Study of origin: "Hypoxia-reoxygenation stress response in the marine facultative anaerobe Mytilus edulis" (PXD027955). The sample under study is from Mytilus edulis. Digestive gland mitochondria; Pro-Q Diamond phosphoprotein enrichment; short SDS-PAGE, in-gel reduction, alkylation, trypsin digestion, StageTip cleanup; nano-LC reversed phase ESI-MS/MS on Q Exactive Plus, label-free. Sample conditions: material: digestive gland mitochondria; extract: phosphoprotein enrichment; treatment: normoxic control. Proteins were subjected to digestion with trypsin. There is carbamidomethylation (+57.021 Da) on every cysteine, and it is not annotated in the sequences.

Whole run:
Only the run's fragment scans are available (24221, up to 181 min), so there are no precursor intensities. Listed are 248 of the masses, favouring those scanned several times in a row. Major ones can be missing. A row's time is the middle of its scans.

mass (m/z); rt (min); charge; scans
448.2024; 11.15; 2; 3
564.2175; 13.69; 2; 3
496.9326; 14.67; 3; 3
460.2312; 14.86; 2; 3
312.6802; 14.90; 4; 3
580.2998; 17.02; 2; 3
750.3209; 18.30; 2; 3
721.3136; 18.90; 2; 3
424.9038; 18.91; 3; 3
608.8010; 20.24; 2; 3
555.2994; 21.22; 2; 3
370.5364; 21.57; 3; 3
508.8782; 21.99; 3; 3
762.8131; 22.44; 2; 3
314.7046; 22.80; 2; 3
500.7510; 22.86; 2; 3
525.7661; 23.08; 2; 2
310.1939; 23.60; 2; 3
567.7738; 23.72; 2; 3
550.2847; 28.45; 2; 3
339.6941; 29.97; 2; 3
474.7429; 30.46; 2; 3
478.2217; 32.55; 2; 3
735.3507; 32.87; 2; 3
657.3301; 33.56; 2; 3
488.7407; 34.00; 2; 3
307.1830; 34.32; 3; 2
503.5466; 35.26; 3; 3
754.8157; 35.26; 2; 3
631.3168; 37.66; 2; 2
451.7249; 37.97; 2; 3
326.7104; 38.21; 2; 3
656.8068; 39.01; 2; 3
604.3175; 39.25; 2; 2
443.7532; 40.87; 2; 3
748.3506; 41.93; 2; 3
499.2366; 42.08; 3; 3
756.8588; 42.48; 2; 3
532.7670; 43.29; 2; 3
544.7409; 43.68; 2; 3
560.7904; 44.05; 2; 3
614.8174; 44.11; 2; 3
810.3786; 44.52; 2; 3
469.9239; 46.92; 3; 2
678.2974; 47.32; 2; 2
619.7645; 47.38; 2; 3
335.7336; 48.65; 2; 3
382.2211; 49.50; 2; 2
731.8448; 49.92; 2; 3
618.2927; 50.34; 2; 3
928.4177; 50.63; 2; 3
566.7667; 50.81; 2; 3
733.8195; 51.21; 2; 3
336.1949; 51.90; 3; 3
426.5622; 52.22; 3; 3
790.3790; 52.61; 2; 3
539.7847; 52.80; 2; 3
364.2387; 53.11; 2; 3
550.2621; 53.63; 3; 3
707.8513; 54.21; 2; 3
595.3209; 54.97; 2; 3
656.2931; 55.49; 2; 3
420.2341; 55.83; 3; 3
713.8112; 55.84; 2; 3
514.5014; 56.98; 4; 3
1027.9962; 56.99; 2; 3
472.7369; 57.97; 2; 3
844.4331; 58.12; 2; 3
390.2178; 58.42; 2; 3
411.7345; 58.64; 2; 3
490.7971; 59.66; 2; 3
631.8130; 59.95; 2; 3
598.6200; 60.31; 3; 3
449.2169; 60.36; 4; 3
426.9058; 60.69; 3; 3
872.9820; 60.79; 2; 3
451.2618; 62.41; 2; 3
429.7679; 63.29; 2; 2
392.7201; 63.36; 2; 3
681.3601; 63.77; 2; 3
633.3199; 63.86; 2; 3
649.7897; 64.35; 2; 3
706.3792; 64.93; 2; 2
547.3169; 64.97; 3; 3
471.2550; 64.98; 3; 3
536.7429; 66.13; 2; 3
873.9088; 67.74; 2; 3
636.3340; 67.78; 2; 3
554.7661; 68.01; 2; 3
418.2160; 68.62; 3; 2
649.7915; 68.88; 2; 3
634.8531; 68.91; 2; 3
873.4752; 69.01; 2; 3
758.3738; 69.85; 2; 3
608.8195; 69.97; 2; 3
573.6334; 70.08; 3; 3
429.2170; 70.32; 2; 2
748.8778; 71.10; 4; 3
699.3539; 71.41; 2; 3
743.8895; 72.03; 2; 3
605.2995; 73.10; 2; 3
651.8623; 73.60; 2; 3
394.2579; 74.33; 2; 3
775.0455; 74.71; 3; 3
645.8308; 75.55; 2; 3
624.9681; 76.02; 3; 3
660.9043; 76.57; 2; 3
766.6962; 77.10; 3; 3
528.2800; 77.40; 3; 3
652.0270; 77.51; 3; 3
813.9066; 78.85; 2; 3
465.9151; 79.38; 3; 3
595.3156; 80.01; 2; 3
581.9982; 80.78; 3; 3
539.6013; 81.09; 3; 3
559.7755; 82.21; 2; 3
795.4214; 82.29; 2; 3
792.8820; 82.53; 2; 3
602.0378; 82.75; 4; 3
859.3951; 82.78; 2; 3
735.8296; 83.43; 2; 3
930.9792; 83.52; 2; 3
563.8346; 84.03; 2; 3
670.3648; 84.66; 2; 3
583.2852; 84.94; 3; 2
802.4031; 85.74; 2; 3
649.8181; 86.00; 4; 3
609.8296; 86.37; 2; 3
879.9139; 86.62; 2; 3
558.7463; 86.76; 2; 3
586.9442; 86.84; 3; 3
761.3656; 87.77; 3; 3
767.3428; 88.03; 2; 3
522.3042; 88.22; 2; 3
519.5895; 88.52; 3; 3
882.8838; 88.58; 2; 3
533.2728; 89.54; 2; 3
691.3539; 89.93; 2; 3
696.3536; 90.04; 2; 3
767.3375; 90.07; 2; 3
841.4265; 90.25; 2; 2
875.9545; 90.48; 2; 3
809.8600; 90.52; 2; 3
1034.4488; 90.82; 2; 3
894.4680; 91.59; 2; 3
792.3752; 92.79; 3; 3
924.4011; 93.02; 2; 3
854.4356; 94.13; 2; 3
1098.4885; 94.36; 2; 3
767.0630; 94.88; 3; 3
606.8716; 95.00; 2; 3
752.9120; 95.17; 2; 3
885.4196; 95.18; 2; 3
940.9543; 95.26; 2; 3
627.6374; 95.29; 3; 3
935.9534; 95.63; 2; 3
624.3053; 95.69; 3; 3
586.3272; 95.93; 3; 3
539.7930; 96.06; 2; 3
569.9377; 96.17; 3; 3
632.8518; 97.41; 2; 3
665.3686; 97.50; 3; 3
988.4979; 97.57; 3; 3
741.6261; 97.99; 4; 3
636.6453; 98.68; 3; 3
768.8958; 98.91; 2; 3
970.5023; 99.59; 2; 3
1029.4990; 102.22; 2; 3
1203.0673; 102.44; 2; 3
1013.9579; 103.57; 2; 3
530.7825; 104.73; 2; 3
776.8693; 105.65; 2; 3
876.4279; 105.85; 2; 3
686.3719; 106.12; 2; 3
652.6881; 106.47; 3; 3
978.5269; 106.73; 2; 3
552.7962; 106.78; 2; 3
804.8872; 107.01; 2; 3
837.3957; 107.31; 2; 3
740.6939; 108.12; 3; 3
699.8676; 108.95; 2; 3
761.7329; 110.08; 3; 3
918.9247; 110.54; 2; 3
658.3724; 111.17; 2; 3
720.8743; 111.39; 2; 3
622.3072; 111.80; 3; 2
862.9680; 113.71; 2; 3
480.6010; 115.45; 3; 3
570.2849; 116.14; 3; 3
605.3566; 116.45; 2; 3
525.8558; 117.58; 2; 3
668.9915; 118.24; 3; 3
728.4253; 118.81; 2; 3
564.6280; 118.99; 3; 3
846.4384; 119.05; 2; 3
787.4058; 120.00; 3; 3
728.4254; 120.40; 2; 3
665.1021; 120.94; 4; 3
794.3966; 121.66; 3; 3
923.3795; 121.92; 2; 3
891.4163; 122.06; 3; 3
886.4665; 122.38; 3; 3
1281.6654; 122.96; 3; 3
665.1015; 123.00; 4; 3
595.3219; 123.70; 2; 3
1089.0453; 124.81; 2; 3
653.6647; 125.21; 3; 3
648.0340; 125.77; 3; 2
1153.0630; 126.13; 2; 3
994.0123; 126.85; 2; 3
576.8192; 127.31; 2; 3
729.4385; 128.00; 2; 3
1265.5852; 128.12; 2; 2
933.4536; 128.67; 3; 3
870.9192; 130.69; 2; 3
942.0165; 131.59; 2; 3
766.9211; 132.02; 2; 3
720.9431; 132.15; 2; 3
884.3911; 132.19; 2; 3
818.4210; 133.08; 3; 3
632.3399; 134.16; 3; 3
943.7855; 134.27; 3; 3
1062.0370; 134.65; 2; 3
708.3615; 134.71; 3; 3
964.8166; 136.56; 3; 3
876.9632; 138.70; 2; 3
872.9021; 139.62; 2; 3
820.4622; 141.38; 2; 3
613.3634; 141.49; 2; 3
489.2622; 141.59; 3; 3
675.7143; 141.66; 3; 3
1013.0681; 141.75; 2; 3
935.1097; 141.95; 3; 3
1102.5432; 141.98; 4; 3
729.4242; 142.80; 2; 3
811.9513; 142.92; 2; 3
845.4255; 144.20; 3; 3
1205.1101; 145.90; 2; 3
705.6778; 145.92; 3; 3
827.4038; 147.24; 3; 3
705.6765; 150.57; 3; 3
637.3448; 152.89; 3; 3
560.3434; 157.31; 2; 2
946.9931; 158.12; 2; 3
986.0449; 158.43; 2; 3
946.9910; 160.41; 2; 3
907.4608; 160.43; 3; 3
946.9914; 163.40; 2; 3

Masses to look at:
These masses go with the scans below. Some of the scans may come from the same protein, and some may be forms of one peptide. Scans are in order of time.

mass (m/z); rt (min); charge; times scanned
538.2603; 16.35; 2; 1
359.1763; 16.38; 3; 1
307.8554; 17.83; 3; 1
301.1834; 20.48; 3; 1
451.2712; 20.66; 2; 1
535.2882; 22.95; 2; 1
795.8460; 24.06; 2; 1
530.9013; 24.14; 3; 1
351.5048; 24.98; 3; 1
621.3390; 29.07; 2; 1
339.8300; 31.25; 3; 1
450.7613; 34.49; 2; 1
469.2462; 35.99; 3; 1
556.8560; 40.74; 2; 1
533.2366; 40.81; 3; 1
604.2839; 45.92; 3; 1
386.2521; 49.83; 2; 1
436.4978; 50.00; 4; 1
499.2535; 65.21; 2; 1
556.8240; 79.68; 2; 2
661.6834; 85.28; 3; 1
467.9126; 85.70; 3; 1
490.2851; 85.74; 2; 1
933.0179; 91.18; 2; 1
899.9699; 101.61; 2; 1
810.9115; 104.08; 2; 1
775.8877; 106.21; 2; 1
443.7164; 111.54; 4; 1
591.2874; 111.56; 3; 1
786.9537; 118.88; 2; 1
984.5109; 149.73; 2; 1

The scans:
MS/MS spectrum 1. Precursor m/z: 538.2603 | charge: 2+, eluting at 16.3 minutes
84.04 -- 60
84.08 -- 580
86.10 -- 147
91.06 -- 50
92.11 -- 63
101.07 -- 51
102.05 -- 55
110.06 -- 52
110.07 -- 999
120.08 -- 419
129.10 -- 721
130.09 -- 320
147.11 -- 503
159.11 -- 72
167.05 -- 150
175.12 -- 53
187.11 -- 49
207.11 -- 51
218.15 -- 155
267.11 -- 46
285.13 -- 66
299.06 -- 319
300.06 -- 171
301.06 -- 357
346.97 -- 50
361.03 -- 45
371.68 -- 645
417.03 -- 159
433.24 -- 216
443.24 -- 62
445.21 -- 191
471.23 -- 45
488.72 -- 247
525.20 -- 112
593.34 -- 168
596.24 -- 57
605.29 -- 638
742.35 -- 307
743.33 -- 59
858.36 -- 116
Peak assignments:
147.11 → y1 +K
218.15 → y2 +A
433.24 → y5 +SGA
605.29 → y7 +GD
742.35 → y8 +H
371.68 → y8²⁺
445.21 → y9²⁺ +F
488.72 → y10²⁺ +S
187.11 → b2 +VS
471.23 → b4 +FH
858.36 → b9
129.10 → y1-H2O
130.09 → y1-NH3
159.11 → a2
443.24 → a4
285.13 → int(FH)
84.08 → imm K-NH3
110.07 → imm H
120.08 → imm F
Sequence: VSFHGDSGAAK
Confidence: confident
From: Adenylate cyclase type 9 (MEDL_18127, A0A8S3RER8)

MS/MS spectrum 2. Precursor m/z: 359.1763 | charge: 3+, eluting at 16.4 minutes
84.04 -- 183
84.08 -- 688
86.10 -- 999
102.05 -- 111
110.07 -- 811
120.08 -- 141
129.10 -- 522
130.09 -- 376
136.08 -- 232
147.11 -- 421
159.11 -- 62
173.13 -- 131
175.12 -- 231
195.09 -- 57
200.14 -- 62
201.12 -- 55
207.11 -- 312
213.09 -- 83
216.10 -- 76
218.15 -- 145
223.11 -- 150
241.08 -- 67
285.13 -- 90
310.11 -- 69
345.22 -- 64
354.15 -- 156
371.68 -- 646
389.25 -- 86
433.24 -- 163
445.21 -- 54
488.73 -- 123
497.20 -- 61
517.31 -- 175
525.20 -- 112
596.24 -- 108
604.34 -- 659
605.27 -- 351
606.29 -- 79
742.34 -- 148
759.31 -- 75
Same neutral mass as scan 1, in a different charge state and at about the same time. Recurring here: scan 1's y1, y2, y5, y8, y8²⁺, y9²⁺ and y10²⁺.
Peak assignments:
147.11 → y1 +K
218.15 → y2 +A
433.24 → y5 +SGA
742.34 → y8 +HGD
371.68 → y8²⁺
445.21 → y9²⁺ +F
488.73 → y10²⁺ +S
129.10 → y1-H2O
130.09 → y1-NH3
200.14 → y2-H2O
201.12 → y2-NH3
159.11 → a2
216.10 → int(SGA)
310.11 → int(HGD)
84.08 → imm K-NH3
110.07 → imm H
120.08 → imm F
Sequence: VSFHGDSGAAK
Confidence: confident
From: Adenylate cyclase type 9 (MEDL_18127, A0A8S3RER8)

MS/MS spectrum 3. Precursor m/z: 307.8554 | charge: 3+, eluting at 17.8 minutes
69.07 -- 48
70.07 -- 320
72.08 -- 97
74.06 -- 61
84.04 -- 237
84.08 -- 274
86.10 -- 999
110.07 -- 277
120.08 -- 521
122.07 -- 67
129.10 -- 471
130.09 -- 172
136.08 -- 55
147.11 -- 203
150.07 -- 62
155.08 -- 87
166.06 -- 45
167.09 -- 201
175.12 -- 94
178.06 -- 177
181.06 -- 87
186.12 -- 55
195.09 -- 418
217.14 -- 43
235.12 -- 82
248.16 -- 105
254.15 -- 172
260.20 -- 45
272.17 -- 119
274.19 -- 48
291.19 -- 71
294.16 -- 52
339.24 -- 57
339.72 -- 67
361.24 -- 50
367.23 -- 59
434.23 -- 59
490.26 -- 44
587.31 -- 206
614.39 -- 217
Peak assignments:
147.11 → y1 +K
74.06 → y1²⁺
248.16 → y2 +T
361.24 → y3 +I
614.39 → y6 +PGV
129.10 → y1-H2O
130.09 → y1-NH3
254.15 → int(PGV)
367.23 → int(PGVI)
70.07 → imm P
72.08 → imm V
84.08 → imm K-NH3
86.10 → imm L/I
110.07 → imm H
Sequence: LGHPGVITK
Confidence: fairly confident
From: Allantoate amidinohydrolase (MEDL_66158, A0A8S3VM00)

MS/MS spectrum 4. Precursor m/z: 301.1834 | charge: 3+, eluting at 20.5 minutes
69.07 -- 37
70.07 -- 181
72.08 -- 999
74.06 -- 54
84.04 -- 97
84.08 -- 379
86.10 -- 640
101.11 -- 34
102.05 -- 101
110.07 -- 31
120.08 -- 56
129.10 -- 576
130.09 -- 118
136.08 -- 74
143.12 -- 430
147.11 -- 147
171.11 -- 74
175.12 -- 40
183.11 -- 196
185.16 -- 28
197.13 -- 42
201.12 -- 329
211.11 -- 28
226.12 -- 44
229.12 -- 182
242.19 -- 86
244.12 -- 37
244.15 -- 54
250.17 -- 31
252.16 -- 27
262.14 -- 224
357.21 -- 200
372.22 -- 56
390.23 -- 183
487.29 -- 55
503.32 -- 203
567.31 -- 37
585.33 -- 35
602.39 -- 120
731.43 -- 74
Peak assignments:
147.11 → y1 +K
74.06 → y1²⁺
262.14 → y2 +D
390.23 → y3 +K
503.32 → y4 +L
252.16 → y4²⁺
602.39 → y5 +V
731.43 → y6 +E
171.11 → b2 +AV
129.10 → y1-H2O
130.09 → y1-NH3
372.22 → y3-H2O
357.21 → y6-H2O²⁺
143.12 → a2
201.12 → int(VE-CO)
211.11 → int(VE-H2O)
229.12 → int(VE)
242.19 → int(LK)
72.08 → imm V
84.04 → imm E-H2O
84.08 → imm K-NH3
86.10 → imm L/I
101.11 → imm K
102.05 → imm E
Sequence: AVEVLKDK
Confidence: confident
From: Mitochondrial proton/calcium exchanger protein (MEDL_37658, A0A8S3T1Q3)

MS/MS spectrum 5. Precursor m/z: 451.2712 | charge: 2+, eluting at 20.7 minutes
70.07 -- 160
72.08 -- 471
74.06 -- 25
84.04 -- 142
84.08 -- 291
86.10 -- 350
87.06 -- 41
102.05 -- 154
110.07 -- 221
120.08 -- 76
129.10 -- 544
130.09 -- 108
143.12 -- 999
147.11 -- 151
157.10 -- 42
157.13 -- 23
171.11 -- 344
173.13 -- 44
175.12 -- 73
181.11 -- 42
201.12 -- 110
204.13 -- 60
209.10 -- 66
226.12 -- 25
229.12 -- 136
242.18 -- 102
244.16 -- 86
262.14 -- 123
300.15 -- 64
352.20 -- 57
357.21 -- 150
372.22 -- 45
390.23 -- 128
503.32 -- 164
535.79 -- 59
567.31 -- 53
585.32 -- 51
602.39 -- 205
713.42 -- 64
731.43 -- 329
Same neutral mass as scan 4, at another charge and at about the same time. Shared peaks include that scan's b2, y1, y2, y3, y4, y5 and y6.
Peak assignments:
147.11 → y1 +K
262.14 → y2 +D
390.23 → y3 +K
503.32 → y4 +L
602.39 → y5 +V
731.43 → y6 +E
171.11 → b2 +AV
300.15 → b3 +E
129.10 → y1-H2O
130.09 → y1-NH3
372.22 → y3-H2O
713.42 → y6-H2O
357.21 → y6-H2O²⁺
143.12 → a2
201.12 → int(VE-CO)
229.12 → int(VE)
242.18 → int(LK)
72.08 → imm V
84.04 → imm E-H2O
84.08 → imm K-NH3
86.10 → imm L/I
102.05 → imm E
Sequence: AVEVLKDK
Confidence: confident
From: Mitochondrial proton/calcium exchanger protein (MEDL_37658, A0A8S3T1Q3)

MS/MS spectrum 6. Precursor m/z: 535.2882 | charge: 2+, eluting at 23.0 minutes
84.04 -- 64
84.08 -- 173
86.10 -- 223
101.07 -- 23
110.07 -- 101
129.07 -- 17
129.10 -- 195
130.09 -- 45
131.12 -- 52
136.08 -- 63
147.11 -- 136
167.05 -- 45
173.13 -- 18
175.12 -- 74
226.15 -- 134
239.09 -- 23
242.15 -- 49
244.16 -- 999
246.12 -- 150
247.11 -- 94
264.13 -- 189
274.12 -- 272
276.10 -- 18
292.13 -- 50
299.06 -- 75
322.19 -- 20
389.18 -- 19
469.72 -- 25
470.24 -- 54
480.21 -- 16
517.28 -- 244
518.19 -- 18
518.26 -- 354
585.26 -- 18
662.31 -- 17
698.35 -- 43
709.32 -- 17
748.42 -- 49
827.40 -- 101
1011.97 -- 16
Peak assignments: -
Sequence: unassigned

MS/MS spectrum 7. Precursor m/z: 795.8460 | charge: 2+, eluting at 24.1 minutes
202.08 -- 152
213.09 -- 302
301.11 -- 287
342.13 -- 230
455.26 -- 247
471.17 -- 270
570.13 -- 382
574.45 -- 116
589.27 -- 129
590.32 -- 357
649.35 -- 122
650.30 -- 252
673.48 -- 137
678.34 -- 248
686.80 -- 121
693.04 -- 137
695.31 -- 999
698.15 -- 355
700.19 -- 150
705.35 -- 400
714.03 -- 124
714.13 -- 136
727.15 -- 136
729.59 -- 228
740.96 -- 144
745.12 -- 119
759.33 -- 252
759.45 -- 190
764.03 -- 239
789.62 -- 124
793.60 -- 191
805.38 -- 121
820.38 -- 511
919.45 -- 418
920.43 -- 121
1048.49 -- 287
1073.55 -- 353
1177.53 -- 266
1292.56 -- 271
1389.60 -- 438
Peak assignments:
590.32 → y5
705.35 → y6 +D
820.38 → y7 +D
919.45 → y8 +V
1048.49 → y9 +E
1177.53 → y10 +E
589.27 → y10²⁺
1292.56 → y11 +D
1389.60 → y12 +P
695.31 → y12²⁺
202.08 → b2 +SN
686.80 → y12-NH3²⁺
213.09 → int(PD)
342.13 → int(PDE)
471.17 → int(PDEE)
Sequence: SNPDEEVDDGRETK
Confidence: confident
From: Adenylate cyclase type 9 (MEDL_18127, A0A8S3RER8)

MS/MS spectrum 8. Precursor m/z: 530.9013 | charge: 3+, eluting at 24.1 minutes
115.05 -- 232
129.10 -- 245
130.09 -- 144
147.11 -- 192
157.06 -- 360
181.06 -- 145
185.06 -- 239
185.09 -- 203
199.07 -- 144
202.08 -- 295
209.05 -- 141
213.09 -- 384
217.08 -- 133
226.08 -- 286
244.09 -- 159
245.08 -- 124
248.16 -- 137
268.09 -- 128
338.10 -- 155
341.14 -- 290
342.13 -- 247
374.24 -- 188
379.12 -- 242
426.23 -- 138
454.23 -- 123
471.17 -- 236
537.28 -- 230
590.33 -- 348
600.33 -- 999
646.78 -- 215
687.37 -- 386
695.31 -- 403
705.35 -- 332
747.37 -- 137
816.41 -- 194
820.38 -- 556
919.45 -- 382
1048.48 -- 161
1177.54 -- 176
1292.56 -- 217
The same neutral mass as scan 7, in a different charge state and at about the same time. Recurring here: that scan's b2, y5, y6, y7, y8, y9, y11 and y12²⁺.
Peak assignments:
147.11 → y1 +K
248.16 → y2 +T
590.33 → y5 +GRE
705.35 → y6 +D
820.38 → y7 +D
919.45 → y8 +V
1048.48 → y9 +E
1292.56 → y11 +DE
646.78 → y11²⁺
695.31 → y12²⁺ +P
202.08 → b2 +SN
129.10 → y1-H2O
130.09 → y1-NH3
185.06 → b2-NH3
471.17 → int(PDEE)
Sequence: SNPDEEVDDGRETK
Confidence: confident
From: Adenylate cyclase type 9 (MEDL_18127, A0A8S3RER8)
Looks chimeric with: ENESPENIK (2+), giving b2 244.09, y3 374.24, y5 600.33, y6 687.37, y7 816.41

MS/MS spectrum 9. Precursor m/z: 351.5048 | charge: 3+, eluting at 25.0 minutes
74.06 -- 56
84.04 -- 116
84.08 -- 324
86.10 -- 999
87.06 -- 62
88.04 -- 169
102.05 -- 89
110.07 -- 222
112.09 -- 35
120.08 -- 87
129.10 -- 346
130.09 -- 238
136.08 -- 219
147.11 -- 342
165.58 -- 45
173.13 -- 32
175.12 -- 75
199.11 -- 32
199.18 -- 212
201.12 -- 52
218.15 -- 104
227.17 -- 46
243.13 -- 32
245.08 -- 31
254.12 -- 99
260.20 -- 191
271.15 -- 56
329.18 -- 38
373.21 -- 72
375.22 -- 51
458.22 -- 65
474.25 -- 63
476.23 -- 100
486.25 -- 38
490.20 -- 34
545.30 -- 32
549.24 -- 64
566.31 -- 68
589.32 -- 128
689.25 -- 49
Peak assignments:
147.11 → y1 +K
74.06 → y1²⁺
260.20 → y2 +L
375.22 → y3 +D
271.15 → b2 +NR
549.24 → b4 +YD
129.10 → y1-H2O
130.09 → y1-NH3
486.25 → y4-H2O
254.12 → b2-NH3
87.06 → a1
245.08 → int(DE)
84.04 → imm E-H2O
84.08 → imm K-NH3
86.10 → imm L/I
88.04 → imm D
102.05 → imm E
112.09 → imm R-NH3
136.08 → imm Y
Sequence: NRYDEDLK
Confidence: confident
From: Adenylate cyclase type 9 (MEDL_18127, A0A8S3RER8)

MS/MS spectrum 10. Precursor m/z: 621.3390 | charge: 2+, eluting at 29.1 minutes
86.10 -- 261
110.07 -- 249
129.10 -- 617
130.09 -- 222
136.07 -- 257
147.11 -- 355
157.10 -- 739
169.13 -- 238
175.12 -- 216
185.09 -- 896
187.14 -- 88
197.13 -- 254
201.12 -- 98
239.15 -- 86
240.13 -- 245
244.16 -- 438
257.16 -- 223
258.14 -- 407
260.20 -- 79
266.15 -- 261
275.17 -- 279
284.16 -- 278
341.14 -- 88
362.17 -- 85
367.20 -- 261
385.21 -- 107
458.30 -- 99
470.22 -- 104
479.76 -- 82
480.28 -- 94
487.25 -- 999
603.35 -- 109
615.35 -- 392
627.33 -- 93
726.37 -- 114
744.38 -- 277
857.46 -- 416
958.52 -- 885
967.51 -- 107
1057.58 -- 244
Peak assignments:
147.11 → y1 +K
275.17 → y2 +Q
487.25 → y4 +PD
615.35 → y5 +K
744.38 → y6 +E
857.46 → y7 +L
958.52 → y8 +T
479.76 → y8²⁺
1057.58 → y9 +V
185.09 → b2 +SP
284.16 → b3 +V
385.21 → b4 +T
627.33 → b6 +LE
967.51 → b9 +KPD
129.10 → y1-H2O
130.09 → y1-NH3
257.16 → y2-H2O
258.14 → y2-NH3
470.22 → y4-NH3
726.37 → y6-H2O
266.15 → b3-H2O
367.20 → b4-H2O
480.28 → b5-H2O
157.10 → a2
169.13 → int(PV-CO)
197.13 → int(PV)
201.12 → int(VT)
341.14 → int(PDQ)
86.10 → imm L/I
Sequence: SPVTLEKPDQK
Confidence: confident
From: NADH-cytochrome b5 reductase (MEDL_24810, A0A8S3RX71)

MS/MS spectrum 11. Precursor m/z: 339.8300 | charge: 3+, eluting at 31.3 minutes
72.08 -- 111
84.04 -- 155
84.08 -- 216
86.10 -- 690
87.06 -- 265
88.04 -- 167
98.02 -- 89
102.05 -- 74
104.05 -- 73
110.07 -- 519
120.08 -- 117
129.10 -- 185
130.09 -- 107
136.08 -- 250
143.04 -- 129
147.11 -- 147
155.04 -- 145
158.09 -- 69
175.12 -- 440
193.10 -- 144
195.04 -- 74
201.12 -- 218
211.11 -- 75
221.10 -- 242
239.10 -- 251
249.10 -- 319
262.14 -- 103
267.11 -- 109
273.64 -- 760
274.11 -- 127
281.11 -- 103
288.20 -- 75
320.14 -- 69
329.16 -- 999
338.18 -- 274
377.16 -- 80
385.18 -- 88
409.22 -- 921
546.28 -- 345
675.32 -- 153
Peak assignments:
175.12 → y1 +R
338.18 → y2 +Y
409.22 → y3 +A
546.28 → y4 +H
273.64 → y4²⁺
675.32 → y5 +E
158.09 → y1-NH3
329.16 → y5-H2O²⁺
87.06 → a1
249.10 → int(EH-H2O)
267.11 → int(EH)
84.04 → imm E-H2O
86.10 → imm L/I
88.04 → imm D
102.05 → imm E
110.07 → imm H
136.08 → imm Y
Sequence: NDLEHAYR
Confidence: confident
From: Adenylate cyclase type 9 (MEDL_18127, A0A8S3RER8)

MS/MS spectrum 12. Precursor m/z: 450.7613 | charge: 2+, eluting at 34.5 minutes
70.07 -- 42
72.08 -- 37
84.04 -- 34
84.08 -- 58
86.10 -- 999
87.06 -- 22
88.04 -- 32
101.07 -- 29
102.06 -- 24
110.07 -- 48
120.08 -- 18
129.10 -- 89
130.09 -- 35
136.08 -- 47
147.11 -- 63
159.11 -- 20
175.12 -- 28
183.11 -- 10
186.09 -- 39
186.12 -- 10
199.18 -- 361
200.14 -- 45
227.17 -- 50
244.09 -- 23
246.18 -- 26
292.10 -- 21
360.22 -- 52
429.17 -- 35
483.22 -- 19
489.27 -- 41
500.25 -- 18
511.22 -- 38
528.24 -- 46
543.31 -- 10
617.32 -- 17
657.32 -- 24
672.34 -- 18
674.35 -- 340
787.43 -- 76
Peak assignments:
147.11 → y1 +K
246.18 → y2 +V
360.22 → y3 +N
489.27 → y4 +E
617.32 → y5 +Q
674.35 → y6 +G
787.43 → y7 +L
227.17 → b2 +LL
129.10 → y1-H2O
130.09 → y1-NH3
657.32 → y6-NH3
199.18 → a2
186.09 → int(GQ)
244.09 → int(EN)
429.17 → int(GQEN)
72.08 → imm V
84.04 → imm E-H2O
84.08 → imm K-NH3
86.10 → imm L/I
87.06 → imm N
101.07 → imm Q
102.06 → imm E
Sequence: LLGQENVK
Confidence: confident
From: Mitochondrial proton/calcium exchanger protein (MEDL_37658, A0A8S3T1Q3)

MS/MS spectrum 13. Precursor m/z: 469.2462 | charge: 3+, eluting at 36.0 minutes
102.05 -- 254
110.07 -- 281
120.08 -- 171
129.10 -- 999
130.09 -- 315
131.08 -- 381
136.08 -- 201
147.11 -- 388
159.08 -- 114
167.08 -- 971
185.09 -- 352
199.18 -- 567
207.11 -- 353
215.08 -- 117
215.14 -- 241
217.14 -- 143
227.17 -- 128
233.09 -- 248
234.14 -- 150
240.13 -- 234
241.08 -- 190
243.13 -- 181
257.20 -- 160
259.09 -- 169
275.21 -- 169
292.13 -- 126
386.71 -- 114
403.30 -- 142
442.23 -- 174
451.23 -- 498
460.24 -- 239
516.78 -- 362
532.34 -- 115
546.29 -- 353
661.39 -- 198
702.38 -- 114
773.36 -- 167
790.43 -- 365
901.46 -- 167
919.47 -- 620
Peak assignments:
147.11 → y1 +K
275.21 → y2 +K
403.30 → y3 +K
532.34 → y4 +E
661.39 → y5 +E
790.43 → y6 +E
919.47 → y7 +E
460.24 → y7²⁺
516.78 → y8²⁺ +I
129.10 → y1-H2O
130.09 → y1-NH3
257.20 → y2-H2O
386.71 → y6-H2O²⁺
901.46 → y7-H2O
451.23 → y7-H2O²⁺
102.05 → a1
233.09 → a2
Sequence: EMLIEEEEKKK
Confidence: confident
From: Mitochondrial proton/calcium exchanger protein (MEDL_37658, A0A8S3T1Q3)

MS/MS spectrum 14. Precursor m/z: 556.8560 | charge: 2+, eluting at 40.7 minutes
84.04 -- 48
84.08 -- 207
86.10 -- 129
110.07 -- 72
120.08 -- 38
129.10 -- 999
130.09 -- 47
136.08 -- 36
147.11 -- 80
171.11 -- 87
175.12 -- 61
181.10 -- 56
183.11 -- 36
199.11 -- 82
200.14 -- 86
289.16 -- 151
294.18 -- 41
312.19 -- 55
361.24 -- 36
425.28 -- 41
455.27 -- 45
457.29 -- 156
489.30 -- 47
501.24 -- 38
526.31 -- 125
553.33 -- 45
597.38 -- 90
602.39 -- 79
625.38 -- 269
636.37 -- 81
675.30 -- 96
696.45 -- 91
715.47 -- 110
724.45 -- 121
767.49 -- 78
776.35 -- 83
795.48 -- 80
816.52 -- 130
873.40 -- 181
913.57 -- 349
Peak assignments:
147.11 → y1 +K
361.24 → y3 +TI
489.30 → y4 +Q
602.39 → y5 +L
715.47 → y6 +L
816.52 → y7 +T
913.57 → y8 +P
457.29 → y8²⁺
200.14 → b2 +AK
129.10 → y1-H2O
130.09 → y1-NH3
183.11 → b2-NH3
294.18 → int(PTL-H2O)
312.19 → int(PTL)
425.28 → int(PTLL)
553.33 → int(PTLLQ)
84.04 → imm Q-NH3
84.08 → imm K-NH3
86.10 → imm L/I
Sequence: AKPTLLQTIK
Confidence: confident
From: Mitochondrial proton/calcium exchanger protein (MEDL_37658, A0A8S3T1Q3)
Looks chimeric with: RANIAVVAPTSSPDNR (3+), giving y1 175.12, y2 289.16, b4 455.27, y4 501.24, b5 526.31, b6 625.38, y6 675.30, b7 724.45, y7 776.35, b8 795.48, y8 873.40

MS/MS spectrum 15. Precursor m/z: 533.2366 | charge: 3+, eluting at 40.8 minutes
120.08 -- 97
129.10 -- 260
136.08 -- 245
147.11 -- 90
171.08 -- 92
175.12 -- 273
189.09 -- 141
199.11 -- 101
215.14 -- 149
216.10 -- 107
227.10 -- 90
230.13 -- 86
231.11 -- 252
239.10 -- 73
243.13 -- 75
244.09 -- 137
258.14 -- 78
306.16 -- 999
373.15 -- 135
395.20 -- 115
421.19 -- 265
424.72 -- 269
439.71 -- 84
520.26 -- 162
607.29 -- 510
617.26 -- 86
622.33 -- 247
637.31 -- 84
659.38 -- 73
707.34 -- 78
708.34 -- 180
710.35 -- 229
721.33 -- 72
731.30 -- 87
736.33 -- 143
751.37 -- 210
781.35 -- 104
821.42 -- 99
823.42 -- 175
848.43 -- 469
Peak assignments:
175.12 → y1 +R
306.16 → y2 +M
421.19 → y3 +D
520.26 → y4 +V
607.29 → y5 +S
736.33 → y6 +E
373.15 → b3-H2O
617.26 → b5-NH3
731.30 → b6-NH3
120.08 → imm F
Sequence: QFDKDNNESVDMR
Confidence: confident
From: Adenylate cyclase type 9 (MEDL_18127, A0A8S3RER8)

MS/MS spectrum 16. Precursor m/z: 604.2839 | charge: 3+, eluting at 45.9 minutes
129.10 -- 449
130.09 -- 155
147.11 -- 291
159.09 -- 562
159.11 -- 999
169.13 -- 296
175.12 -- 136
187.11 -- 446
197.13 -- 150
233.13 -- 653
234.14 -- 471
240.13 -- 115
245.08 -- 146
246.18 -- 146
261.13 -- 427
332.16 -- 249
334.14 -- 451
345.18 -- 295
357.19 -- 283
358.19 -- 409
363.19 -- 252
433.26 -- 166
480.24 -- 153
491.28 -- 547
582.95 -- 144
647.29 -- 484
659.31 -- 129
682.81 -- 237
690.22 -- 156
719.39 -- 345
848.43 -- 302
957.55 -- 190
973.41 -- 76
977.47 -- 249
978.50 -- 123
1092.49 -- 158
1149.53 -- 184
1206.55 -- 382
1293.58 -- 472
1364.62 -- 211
Peak assignments:
147.11 → y1 +K
234.14 → y2 +S
363.19 → y3 +E
491.28 → y4 +K
719.39 → y6 +DI
848.43 → y7 +E
977.47 → y8 +E
1092.49 → y9 +D
1149.53 → y10 +G
1206.55 → y11 +G
1293.58 → y12 +S
647.29 → y12²⁺
1364.62 → y13 +A
682.81 → y13²⁺
187.11 → b2 +SV
334.14 → b3 +M(ox)
129.10 → y1-H2O
130.09 → y1-NH3
345.18 → y3-H2O
480.24 → y8-H2O²⁺
159.11 → a2
582.95 → parent-CH4SO³⁺
233.13 → int(M(ox)L-CO)
245.08 → int(DE)
261.13 → int(M(ox)L)
332.16 → int(M(ox)LA)
Sequence: SVM(ox)LASGGDEEDIKESK
Confidence: confident
From: Mitochondrial proton/calcium exchanger protein (MEDL_37658, A0A8S3T1Q3)

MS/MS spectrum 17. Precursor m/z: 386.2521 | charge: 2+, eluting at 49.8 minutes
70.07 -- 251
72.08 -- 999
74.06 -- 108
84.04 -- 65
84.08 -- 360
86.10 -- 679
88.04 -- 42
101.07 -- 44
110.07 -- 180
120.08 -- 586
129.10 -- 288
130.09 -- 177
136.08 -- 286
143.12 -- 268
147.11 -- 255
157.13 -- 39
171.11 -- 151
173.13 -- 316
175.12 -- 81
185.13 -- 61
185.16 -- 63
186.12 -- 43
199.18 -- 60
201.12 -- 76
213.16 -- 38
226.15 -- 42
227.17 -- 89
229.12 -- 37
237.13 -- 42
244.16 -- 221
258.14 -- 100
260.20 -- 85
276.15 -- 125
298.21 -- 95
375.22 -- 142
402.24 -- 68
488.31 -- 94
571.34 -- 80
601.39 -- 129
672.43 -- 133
Peak assignments:
147.11 → y1 +K
276.15 → y2 +E
375.22 → y3 +V
488.31 → y4 +L
601.39 → y5 +L
672.43 → y6 +A
171.11 → b2 +VA
129.10 → y1-H2O
130.09 → y1-NH3
258.14 → y2-H2O
143.12 → a2
157.13 → int(AL-CO)
185.13 → int(AL)
185.16 → int(LV-CO)
199.18 → int(LL-CO)
201.12 → int(VE-CO)
213.16 → int(LV)
227.17 → int(LL)
229.12 → int(VE)
298.21 → int(ALL)
72.08 → imm V
84.04 → imm E-H2O
84.08 → imm K-NH3
86.10 → imm L/I
Sequence: VALLVEK
Confidence: fairly confident
From: Adenylate cyclase type 9 (MEDL_18127, A0A8S3RER8)

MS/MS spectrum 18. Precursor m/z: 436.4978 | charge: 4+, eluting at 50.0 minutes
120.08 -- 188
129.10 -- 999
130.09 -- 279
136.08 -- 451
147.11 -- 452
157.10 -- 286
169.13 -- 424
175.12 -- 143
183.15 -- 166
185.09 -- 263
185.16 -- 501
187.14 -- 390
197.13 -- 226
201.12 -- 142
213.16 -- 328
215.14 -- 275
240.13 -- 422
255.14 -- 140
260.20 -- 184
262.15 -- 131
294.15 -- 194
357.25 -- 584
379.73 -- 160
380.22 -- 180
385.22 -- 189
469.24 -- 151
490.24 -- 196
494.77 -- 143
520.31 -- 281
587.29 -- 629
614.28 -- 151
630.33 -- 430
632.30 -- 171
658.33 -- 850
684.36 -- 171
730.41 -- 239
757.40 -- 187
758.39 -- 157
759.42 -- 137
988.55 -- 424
Against scan 10, this peptide measures about 501.30 Da heavier. Recurring here: that scan's b2 and y1. Shifted by that mass, divided by the ion's charge: scan 10's y4 to 988.55 (y8 here), y8²⁺ to 730.41 (y12²⁺ here).
Peak assignments:
147.11 → y1 +K
260.20 → y2 +L
357.25 → y3 +P
520.31 → y4 +Y
988.55 → y8
494.77 → y8²⁺
730.41 → y12²⁺
185.09 → b2 +SP
129.10 → y1-H2O
130.09 → y1-NH3
380.22 → y6-NH3²⁺
157.10 → a2
469.24 → int(KPDQ)
632.30 → int(PDQKY)
136.08 → imm Y
Sequence: SPVTLEKPDQKYPLK
Confidence: confident
From: NADH-cytochrome b5 reductase (MEDL_24810, A0A8S3RX71)

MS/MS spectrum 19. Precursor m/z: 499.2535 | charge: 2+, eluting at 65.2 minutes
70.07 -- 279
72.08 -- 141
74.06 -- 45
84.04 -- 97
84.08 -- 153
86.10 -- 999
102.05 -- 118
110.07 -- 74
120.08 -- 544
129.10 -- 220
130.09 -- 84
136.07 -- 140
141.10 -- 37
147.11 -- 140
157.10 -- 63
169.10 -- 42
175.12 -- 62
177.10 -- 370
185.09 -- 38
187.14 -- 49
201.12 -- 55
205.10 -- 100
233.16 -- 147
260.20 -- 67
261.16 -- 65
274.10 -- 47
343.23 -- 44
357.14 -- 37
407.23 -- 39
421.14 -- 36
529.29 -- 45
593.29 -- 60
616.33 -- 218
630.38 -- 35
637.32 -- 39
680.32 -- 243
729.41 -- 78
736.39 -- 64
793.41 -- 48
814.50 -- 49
Peak assignments:
147.11 → y1 +K
260.20 → y2 +I
407.23 → y3 +M(ox)
593.29 → y5 +AD
680.32 → y6 +S
793.41 → y7 +I
205.10 → b2 +GF
129.10 → y1-H2O
130.09 → y1-NH3
343.23 → y3-CH4SO
529.29 → y5-CH4SO
616.33 → y6-CH4SO
729.41 → y7-CH4SO
177.10 → a2
201.12 → int(IS)
233.16 → int(FI-CO)
261.16 → int(FI)
274.10 → int(SAD)
421.14 → int(SADM(ox))
84.08 → imm K-NH3
86.10 → imm L/I
120.08 → imm F
Sequence: GFISADM(ox)IK
Confidence: confident
From: NADH-cytochrome b5 reductase (MEDL_24810, A0A8S3RX71)

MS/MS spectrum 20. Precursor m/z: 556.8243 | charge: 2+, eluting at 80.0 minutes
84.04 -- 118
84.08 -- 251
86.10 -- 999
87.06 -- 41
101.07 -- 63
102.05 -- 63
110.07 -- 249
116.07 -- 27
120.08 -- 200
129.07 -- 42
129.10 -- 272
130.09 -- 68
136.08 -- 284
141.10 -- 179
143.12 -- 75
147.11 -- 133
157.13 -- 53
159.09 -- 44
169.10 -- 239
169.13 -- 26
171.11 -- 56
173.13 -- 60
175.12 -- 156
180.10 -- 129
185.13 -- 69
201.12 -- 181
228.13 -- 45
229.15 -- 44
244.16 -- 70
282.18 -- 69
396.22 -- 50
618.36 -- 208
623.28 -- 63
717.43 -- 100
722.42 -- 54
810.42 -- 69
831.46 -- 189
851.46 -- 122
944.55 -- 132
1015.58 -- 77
Peak assignments: -
Sequence: unknown

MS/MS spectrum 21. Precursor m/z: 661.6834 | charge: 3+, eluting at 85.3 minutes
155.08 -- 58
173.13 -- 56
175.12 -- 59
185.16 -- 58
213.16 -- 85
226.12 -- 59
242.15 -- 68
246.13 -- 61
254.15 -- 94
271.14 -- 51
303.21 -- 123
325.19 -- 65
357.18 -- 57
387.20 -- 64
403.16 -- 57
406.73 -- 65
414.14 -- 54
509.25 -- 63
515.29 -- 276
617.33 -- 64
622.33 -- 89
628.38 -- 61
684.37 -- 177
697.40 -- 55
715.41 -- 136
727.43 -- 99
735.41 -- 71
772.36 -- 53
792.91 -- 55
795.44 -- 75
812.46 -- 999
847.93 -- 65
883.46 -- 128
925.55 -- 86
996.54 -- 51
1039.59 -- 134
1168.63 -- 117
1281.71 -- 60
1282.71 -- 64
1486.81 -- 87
Peak assignments:
303.21 → y2 +RK
515.29 → y4 +PD
628.38 → y5 +L
715.41 → y6 +S
812.46 → y7 +P
406.73 → y7²⁺
925.55 → y8 +L
1039.59 → y9 +N
1168.63 → y10 +E
1281.71 → y11 +L
697.40 → y6-H2O
795.44 → y7-NH3
847.93 → y15-NH3²⁺
254.15 → b3-H2O
242.15 → int(IQ)
271.14 → int(QAA)
325.19 → int(NLP)
357.18 → int(LEN)
403.16 → int(CLE)
1282.71 → y11 iso1
Sequence: ASIQAACLENLPSLPDRK
Confidence: confident
From: Allantoate amidinohydrolase (MEDL_66158, A0A8S3VM00)

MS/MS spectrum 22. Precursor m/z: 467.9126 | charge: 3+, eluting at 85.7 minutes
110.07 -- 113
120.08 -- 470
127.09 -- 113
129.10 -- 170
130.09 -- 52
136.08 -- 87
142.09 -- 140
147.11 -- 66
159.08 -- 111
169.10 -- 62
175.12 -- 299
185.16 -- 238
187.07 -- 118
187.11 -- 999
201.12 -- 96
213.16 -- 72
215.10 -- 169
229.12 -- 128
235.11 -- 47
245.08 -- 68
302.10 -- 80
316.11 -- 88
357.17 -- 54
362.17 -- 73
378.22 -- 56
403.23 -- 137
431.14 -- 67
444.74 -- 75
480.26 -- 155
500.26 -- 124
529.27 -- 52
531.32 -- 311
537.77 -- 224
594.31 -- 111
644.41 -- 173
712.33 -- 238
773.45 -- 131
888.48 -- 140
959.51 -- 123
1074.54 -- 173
Peak assignments:
175.12 → y1 +R
403.23 → y3 +LD
531.32 → y4 +K
644.41 → y5 +I
773.45 → y6 +E
888.48 → y7 +D
444.74 → y7²⁺
959.51 → y8 +A
480.26 → y8²⁺
1074.54 → y9 +D
537.77 → y9²⁺
594.31 → y10²⁺ +I
215.10 → b2 +DV
500.26 → b9²⁺
378.22 → y6-H2O²⁺
187.11 → a2
159.08 → int(DA-CO)
185.16 → int(VI-CO)
187.07 → int(DA)
201.12 → int(ID-CO)
213.16 → int(VI)
229.12 → int(ID)
245.08 → int(DE)
302.10 → int(DAD)
316.11 → int(ADE)
431.14 → int(DADE)
Sequence: DVIDADEIKLDR
Confidence: confident
From: Diacylglycerol kinase (MEDL_54357, A0A8S3UFB3)

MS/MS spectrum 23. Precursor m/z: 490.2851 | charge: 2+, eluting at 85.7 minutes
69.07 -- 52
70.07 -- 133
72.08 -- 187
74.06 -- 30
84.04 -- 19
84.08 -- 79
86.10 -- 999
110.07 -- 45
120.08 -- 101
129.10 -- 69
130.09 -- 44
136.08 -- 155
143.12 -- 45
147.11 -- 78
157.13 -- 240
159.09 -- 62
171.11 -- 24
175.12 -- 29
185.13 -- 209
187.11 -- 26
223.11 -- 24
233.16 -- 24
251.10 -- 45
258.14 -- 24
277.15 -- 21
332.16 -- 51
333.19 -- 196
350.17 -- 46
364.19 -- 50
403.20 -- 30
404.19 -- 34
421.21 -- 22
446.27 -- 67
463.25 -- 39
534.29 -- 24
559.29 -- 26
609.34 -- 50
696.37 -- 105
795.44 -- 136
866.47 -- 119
Peak assignments:
147.11 → y1 +K
333.19 → y2 +W
446.27 → y3 +L
609.34 → y4 +Y
696.37 → y5 +S
795.44 → y6 +V
866.47 → y7 +A
185.13 → b2 +IA
534.29 → b5 +VSY
129.10 → y1-H2O
130.09 → y1-NH3
157.13 → a2
143.12 → int(AV-CO)
171.11 → int(AV)
187.11 → int(VS)
223.11 → int(SY-CO)
251.10 → int(SY)
258.14 → int(AVS)
277.15 → int(YL)
332.16 → int(VSY-H2O)
350.17 → int(VSY)
364.19 → int(SYL)
421.21 → int(AVSY)
463.25 → int(VSYL)
72.08 → imm V
84.08 → imm K-NH3
86.10 → imm L/I
136.08 → imm Y
159.09 → imm W
Sequence: IAVSYLWK
Confidence: confident
From: Mitochondrial proton/calcium exchanger protein (MEDL_37658, A0A8S3T1Q3)

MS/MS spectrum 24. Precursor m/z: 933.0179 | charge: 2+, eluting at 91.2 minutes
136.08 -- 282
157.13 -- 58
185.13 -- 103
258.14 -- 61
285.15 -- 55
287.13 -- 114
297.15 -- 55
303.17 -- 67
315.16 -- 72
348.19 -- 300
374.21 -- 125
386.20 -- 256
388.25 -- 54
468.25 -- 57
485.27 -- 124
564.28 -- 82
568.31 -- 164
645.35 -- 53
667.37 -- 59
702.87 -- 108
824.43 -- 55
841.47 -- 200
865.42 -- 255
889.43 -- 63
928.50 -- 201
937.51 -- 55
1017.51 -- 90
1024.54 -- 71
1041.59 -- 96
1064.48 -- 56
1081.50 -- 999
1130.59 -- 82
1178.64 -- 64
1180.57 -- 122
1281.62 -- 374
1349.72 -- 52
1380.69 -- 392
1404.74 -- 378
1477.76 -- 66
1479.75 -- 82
Peak assignments:
388.25 → y3 +LQK
645.35 → y5 +EQ
841.47 → y7 +PV
928.50 → y8 +S
1041.59 → y9 +L
1178.64 → y10 +H
1404.74 → y12 +PE
702.87 → y12²⁺
185.13 → b2 +AL
348.19 → b3 +Y
824.43 → b7
937.51 → b8 +L
1024.54 → b9 +S
1349.72 → b12 +PVE
1477.76 → b13 +Q
258.14 → y2-NH3
157.13 → a2
136.08 → imm Y
Sequence: ALYLPEHLSPVEQLQK
Confidence: fairly confident
From: Mitochondrial proton/calcium exchanger protein (MEDL_37658, A0A8S3T1Q3)
Looks chimeric with: VTNAVVTVPAYFNDAQR (2+), giving b3 315.16, y3 374.21, b4 386.20, b5 485.27, y9 1081.50, y10 1180.57, y11 1281.62, y12 1380.69, y13 1479.75

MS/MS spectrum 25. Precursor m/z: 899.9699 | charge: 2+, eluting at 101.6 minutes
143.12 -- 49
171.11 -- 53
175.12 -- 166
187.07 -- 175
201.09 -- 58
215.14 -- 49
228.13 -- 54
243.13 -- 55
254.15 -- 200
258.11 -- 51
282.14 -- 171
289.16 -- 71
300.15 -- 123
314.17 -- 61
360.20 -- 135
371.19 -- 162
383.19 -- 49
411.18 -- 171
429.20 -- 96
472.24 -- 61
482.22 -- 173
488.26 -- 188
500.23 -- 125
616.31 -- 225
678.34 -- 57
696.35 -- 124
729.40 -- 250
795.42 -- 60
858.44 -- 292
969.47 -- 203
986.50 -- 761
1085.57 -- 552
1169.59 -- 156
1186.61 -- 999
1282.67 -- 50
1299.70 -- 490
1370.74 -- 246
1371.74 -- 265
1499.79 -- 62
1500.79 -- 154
Peak assignments:
175.12 → y1 +R
289.16 → y2 +N
360.20 → y3 +A
488.26 → y4 +Q
616.31 → y5 +Q
729.40 → y6 +L
858.44 → y7 +E
986.50 → y8 +Q
1085.57 → y9 +V
1186.61 → y10 +T
1299.70 → y11 +L
1370.74 → y12 +A
1499.79 → y13 +E
187.07 → b2 +EG
300.15 → b3 +I
429.20 → b4 +E
500.23 → b5 +A
969.47 → y8-NH3
1169.59 → y10-NH3
1282.67 → y11-NH3
282.14 → b3-H2O
411.18 → b4-H2O
482.22 → b5-H2O
696.35 → b7-H2O
795.42 → b8-H2O
472.24 → a5
143.12 → int(GI-CO)
171.11 → int(GI)
201.09 → int(EA)
215.14 → int(LT)
228.13 → int(VQ)
243.13 → int(IE)
258.11 → int(QE)
314.17 → int(IEA)
371.19 → int(QEL)
1371.74 → y12 iso1
Sequence: EGIEALTVQELQQANR
Confidence: confident
From: Mitochondrial proton/calcium exchanger protein (MEDL_37658, A0A8S3T1Q3)

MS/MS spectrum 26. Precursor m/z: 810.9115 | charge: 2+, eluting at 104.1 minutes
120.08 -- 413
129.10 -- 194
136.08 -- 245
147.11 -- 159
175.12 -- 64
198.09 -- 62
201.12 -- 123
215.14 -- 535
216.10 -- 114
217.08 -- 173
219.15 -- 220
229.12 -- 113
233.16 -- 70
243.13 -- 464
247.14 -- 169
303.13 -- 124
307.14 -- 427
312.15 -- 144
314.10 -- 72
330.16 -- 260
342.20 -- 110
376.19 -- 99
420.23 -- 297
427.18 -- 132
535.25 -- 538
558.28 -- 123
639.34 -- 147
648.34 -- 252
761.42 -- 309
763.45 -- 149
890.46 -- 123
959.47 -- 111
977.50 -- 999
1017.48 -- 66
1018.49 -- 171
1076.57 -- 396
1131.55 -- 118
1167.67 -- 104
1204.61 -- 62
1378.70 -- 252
Peak assignments:
147.11 → y1 +K
307.14 → y2 +C
420.23 → y3 +L
535.25 → y4 +D
648.34 → y5 +I
761.42 → y6 +L
890.46 → y7 +E
977.50 → y8 +S
1076.57 → y9 +V
1204.61 → y10 +Q
1378.70 → y12 +SS
243.13 → b2 +LE
330.16 → b3 +S
129.10 → y1-H2O
959.47 → y8-H2O
312.15 → b3-H2O
215.14 → a2
198.09 → int(SQ-H2O)
201.12 → int(ID-CO)
216.10 → int(SQ)
217.08 → int(ES)
229.12 → int(ID)
303.13 → int(SSQ)
342.20 → int(LID)
Sequence: LESSQVSELIDLCK
Confidence: confident
From: Mitochondrial proton/calcium exchanger protein (MEDL_37658, A0A8S3T1Q3)

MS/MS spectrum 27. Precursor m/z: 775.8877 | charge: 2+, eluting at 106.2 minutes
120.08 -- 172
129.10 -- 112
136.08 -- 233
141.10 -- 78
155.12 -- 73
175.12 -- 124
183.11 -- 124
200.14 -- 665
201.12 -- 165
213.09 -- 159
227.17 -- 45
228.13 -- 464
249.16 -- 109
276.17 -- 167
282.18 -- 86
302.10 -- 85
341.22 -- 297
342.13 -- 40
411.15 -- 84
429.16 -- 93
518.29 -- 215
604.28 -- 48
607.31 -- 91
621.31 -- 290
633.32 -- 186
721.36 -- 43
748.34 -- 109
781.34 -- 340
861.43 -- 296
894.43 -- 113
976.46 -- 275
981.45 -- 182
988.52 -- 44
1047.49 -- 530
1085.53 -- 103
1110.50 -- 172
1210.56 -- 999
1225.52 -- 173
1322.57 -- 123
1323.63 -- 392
Peak assignments:
175.12 → y1 +R
276.17 → y2 +T
518.29 → y4 +IE
633.32 → y5 +D
748.34 → y6 +D
861.43 → y7 +I
976.46 → y8 +D
1047.49 → y9 +A
1210.56 → y10 +Y
1323.63 → y11 +I
228.13 → b2 +NL
341.22 → b3 +I
200.14 → a2
227.17 → int(LI)
136.08 → imm Y
Sequence: NLIYADIDDIETR
Confidence: confident
From: Mitochondrial proton/calcium exchanger protein (MEDL_37658, A0A8S3T1Q3)

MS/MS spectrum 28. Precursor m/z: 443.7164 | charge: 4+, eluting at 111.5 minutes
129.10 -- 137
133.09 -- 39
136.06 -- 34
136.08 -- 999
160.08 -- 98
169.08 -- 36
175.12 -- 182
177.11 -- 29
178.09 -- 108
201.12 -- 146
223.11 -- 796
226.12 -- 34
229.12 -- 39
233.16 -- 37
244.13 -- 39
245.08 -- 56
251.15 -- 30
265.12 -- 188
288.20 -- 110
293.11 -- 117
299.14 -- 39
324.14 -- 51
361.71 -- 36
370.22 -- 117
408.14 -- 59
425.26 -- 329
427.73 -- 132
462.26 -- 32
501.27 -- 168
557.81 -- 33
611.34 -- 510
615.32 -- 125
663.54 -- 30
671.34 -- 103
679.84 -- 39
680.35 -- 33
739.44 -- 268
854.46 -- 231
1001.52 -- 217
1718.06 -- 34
Peak assignments:
175.12 → y1 +R
288.20 → y2 +I
425.26 → y3 +H
611.34 → y4 +W
739.44 → y5 +K
370.22 → y5²⁺
854.46 → y6 +D
427.73 → y6²⁺
1001.52 → y7 +F
501.27 → y7²⁺
557.81 → y8²⁺ +L
615.32 → y9²⁺ +D
679.84 → y10²⁺ +E
361.71 → y5-NH3²⁺
223.11 → a2
201.12 → int(DL-CO)
229.12 → int(DL)
244.13 → int(DK)
245.08 → int(ED)
251.15 → int(HI)
265.12 → int(YE-CO)
293.11 → int(YE)
324.14 → int(WH)
408.14 → int(YED)
136.08 → imm Y
Sequence: SYYEDLFDKWHIR
Confidence: confident
From: Thiaminase-2/PQQC domain-containing protein (MEDL_62801, A0A8S3VBT5)

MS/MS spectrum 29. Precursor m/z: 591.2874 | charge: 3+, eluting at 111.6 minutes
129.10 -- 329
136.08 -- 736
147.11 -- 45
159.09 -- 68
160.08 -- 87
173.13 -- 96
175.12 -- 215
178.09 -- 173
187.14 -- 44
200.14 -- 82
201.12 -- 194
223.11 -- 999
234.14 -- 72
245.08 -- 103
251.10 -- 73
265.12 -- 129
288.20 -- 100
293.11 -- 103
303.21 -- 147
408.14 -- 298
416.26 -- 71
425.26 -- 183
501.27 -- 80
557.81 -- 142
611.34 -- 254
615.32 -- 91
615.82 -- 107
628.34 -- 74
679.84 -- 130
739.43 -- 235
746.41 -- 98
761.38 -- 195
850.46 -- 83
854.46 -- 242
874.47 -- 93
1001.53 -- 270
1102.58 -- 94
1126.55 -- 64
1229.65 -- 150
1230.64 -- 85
The same neutral mass as scan 28, at another charge and at about the same time. Shared peaks include scan 28's y4, y5, y6, y7, y7²⁺, y8²⁺, y9²⁺ and y10²⁺.
Peak assignments:
175.12 → y1 +R
288.20 → y2 +I
425.26 → y3 +H
611.34 → y4 +W
739.43 → y5 +K
854.46 → y6 +D
1001.53 → y7 +F
501.27 → y7²⁺
557.81 → y8²⁺ +L
615.32 → y9²⁺ +D
679.84 → y10²⁺ +E
761.38 → y11²⁺ +Y
251.10 → b2 +SY
223.11 → a2
245.08 → int(ED)
265.12 → int(YE-CO)
293.11 → int(YE)
408.14 → int(YED)
136.08 → imm Y
159.09 → imm W
615.82 → y9²⁺ iso1
Sequence: SYYEDLFDKWHIR
Confidence: confident
From: Thiaminase-2/PQQC domain-containing protein (MEDL_62801, A0A8S3VBT5)

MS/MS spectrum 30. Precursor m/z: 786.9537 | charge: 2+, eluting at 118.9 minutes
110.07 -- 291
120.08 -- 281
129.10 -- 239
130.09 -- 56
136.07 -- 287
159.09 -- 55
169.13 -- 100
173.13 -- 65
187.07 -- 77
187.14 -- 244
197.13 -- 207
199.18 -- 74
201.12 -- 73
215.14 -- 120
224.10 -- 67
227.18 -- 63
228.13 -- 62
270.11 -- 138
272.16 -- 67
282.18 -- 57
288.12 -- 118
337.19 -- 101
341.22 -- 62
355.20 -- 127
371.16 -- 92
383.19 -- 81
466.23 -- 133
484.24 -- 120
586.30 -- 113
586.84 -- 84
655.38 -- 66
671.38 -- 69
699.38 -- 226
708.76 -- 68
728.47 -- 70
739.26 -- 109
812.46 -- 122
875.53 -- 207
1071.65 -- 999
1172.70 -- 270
Peak assignments:
875.53 → y7
1071.65 → y9 +PV
1172.70 → y10 +T
187.07 → b2 +EG
288.12 → b3 +T
129.10 → y1-H2O
130.09 → y1-NH3
270.11 → b3-H2O
383.19 → b4-H2O
484.24 → b5-H2O
169.13 → int(PV-CO)
187.14 → int(TI-CO)
197.13 → int(PV)
199.18 → int(IL-CO)
215.14 → int(TI)
227.18 → int(IL)
228.13 → int(NI)
272.16 → int(GTI)
341.22 → int(NIL)
699.38 → int(PVFQNI)
120.08 → imm F
Sequence: EGTITPVFQNILLK
Confidence: fairly confident
From: alpha-L-fucosidase (MEDL_6741, A0A8S3Q868)

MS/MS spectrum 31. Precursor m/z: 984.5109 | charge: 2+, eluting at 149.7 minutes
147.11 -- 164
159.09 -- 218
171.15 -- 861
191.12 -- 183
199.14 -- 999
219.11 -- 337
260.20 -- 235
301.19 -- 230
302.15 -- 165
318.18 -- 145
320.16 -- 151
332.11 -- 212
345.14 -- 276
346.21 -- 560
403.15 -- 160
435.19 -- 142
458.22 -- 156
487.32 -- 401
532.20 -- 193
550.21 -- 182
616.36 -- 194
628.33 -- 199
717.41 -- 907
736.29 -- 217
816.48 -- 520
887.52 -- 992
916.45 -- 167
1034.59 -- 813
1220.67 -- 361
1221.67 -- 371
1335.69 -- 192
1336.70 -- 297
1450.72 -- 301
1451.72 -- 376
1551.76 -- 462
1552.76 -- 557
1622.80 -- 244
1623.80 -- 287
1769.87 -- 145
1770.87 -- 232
Peak assignments:
147.11 → y1 +K
260.20 → y2 +L
487.32 → y4 +NL
616.36 → y5 +E
717.41 → y6 +T
816.48 → y7 +V
887.52 → y8 +A
1034.59 → y9 +F
1220.67 → y10 +W
1335.69 → y11 +D
1450.72 → y12 +D
1551.76 → y13 +T
1622.80 → y14 +A
1769.87 → y15 +F
199.14 → b2 +VV
346.21 → b3 +F
171.15 → a2
191.12 → int(FA-CO)
219.11 → int(FA)
302.15 → int(FAT-H2O)
318.18 → int(VFA)
320.16 → int(FAT)
332.11 → int(TDD)
345.14 → int(TEN)
403.15 → int(ATDD)
435.19 → int(FATD)
458.22 → int(TENL)
159.09 → imm W
1221.67 → y10 iso1
1336.70 → y11 iso1
1451.72 → y12 iso1
1552.76 → y13 iso1
1623.80 → y14 iso1
1770.87 → y15 iso1
Sequence: VVFATDDWFAVTENLLK
Confidence: confident
From: Allantoate amidinohydrolase (MEDL_66158, A0A8S3VM00)

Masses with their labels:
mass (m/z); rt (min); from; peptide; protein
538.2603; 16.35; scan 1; VSFHGDSGAAK; Adenylate cyclase type 9 (A0A8S3RER8)
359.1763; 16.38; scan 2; VSFHGDSGAAK; Adenylate cyclase type 9 (A0A8S3RER8)
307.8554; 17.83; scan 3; LGHPGVITK; Allantoate amidinohydrolase (A0A8S3VM00)
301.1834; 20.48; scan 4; AVEVLKDK; Mitochondrial proton/calcium exchanger protein (A0A8S3T1Q3)
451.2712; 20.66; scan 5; AVEVLKDK; Mitochondrial proton/calcium exchanger protein (A0A8S3T1Q3)
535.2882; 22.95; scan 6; unknown; -
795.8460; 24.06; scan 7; SNPDEEVDDGRETK; Adenylate cyclase type 9 (A0A8S3RER8)
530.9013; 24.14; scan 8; SNPDEEVDDGRETK; Adenylate cyclase type 9 (A0A8S3RER8)
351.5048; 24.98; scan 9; NRYDEDLK; Adenylate cyclase type 9 (A0A8S3RER8)
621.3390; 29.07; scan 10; SPVTLEKPDQK; NADH-cytochrome b5 reductase (A0A8S3RX71)
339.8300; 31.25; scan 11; NDLEHAYR; Adenylate cyclase type 9 (A0A8S3RER8)
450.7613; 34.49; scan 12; LLGQENVK; Mitochondrial proton/calcium exchanger protein (A0A8S3T1Q3)
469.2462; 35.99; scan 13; EMLIEEEEKKK; Mitochondrial proton/calcium exchanger protein (A0A8S3T1Q3)
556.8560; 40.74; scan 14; AKPTLLQTIK; Mitochondrial proton/calcium exchanger protein (A0A8S3T1Q3)
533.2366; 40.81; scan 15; QFDKDNNESVDMR; Adenylate cyclase type 9 (A0A8S3RER8)
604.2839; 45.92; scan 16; SVM(ox)LASGGDEEDIKESK; Mitochondrial proton/calcium exchanger protein (A0A8S3T1Q3)
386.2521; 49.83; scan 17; VALLVEK; Adenylate cyclase type 9 (A0A8S3RER8)
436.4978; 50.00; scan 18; SPVTLEKPDQKYPLK; NADH-cytochrome b5 reductase (A0A8S3RX71)
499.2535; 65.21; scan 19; GFISADM(ox)IK; NADH-cytochrome b5 reductase (A0A8S3RX71)
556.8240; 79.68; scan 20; unknown; -
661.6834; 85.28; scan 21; ASIQAACLENLPSLPDRK; Allantoate amidinohydrolase (A0A8S3VM00)
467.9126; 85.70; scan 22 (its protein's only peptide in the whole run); DVIDADEIKLDR; Diacylglycerol kinase (A0A8S3UFB3) (rests on one peptide)
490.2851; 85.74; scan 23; IAVSYLWK; Mitochondrial proton/calcium exchanger protein (A0A8S3T1Q3)
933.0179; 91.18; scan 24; ALYLPEHLSPVEQLQK; Mitochondrial proton/calcium exchanger protein (A0A8S3T1Q3)
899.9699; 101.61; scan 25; EGIEALTVQELQQANR; Mitochondrial proton/calcium exchanger protein (A0A8S3T1Q3)
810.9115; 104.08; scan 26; LESSQVSELIDLCK; Mitochondrial proton/calcium exchanger protein (A0A8S3T1Q3)
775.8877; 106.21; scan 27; NLIYADIDDIETR; Mitochondrial proton/calcium exchanger protein (A0A8S3T1Q3)
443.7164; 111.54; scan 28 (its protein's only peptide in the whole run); SYYEDLFDKWHIR; Thiaminase-2/PQQC domain-containing protein (A0A8S3VBT5) (rests on one peptide)
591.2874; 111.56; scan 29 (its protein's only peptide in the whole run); SYYEDLFDKWHIR; Thiaminase-2/PQQC domain-containing protein (A0A8S3VBT5) (rests on one peptide)
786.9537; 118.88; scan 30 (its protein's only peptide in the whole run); EGTITPVFQNILLK; alpha-L-fucosidase (A0A8S3Q868) (rests on one peptide)
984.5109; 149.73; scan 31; VVFATDDWFAVTENLLK; Allantoate amidinohydrolase (A0A8S3VM00)

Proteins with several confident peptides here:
- Scans 1, 2, 7, 8, 9, 11, 15 and 17: 6 peptides of Adenylate cyclase type 9 (MEDL_18127, A0A8S3RER8). These scans cover residues 284-297, 401-413, 668-683, 914-924 and 1119-1125 of its 1132 residues.
- Scans 3, 21 and 31: 3 peptides of Allantoate amidinohydrolase (MEDL_66158, A0A8S3VM00). These scans cover residues 30-46, 108-125 and 282-290 of its 388 residues.
- Scans 4, 5, 12, 13, 14, 16, 23, 24, 25, 26 and 27: 10 peptides of Mitochondrial proton/calcium exchanger protein (MEDL_37658, A0A8S3T1Q3). These scans cover residues 112-119, 158-167, 186-193, 329-344, 384-399, 551-567, 607-619, 681-702 and 704-714 of its 744 residues.
- Scans 10, 18 and 19: 3 peptides of NADH-cytochrome b5 reductase (MEDL_24810, A0A8S3RX71). These scans cover residues 37-51 and 256-264 of its 306 residues.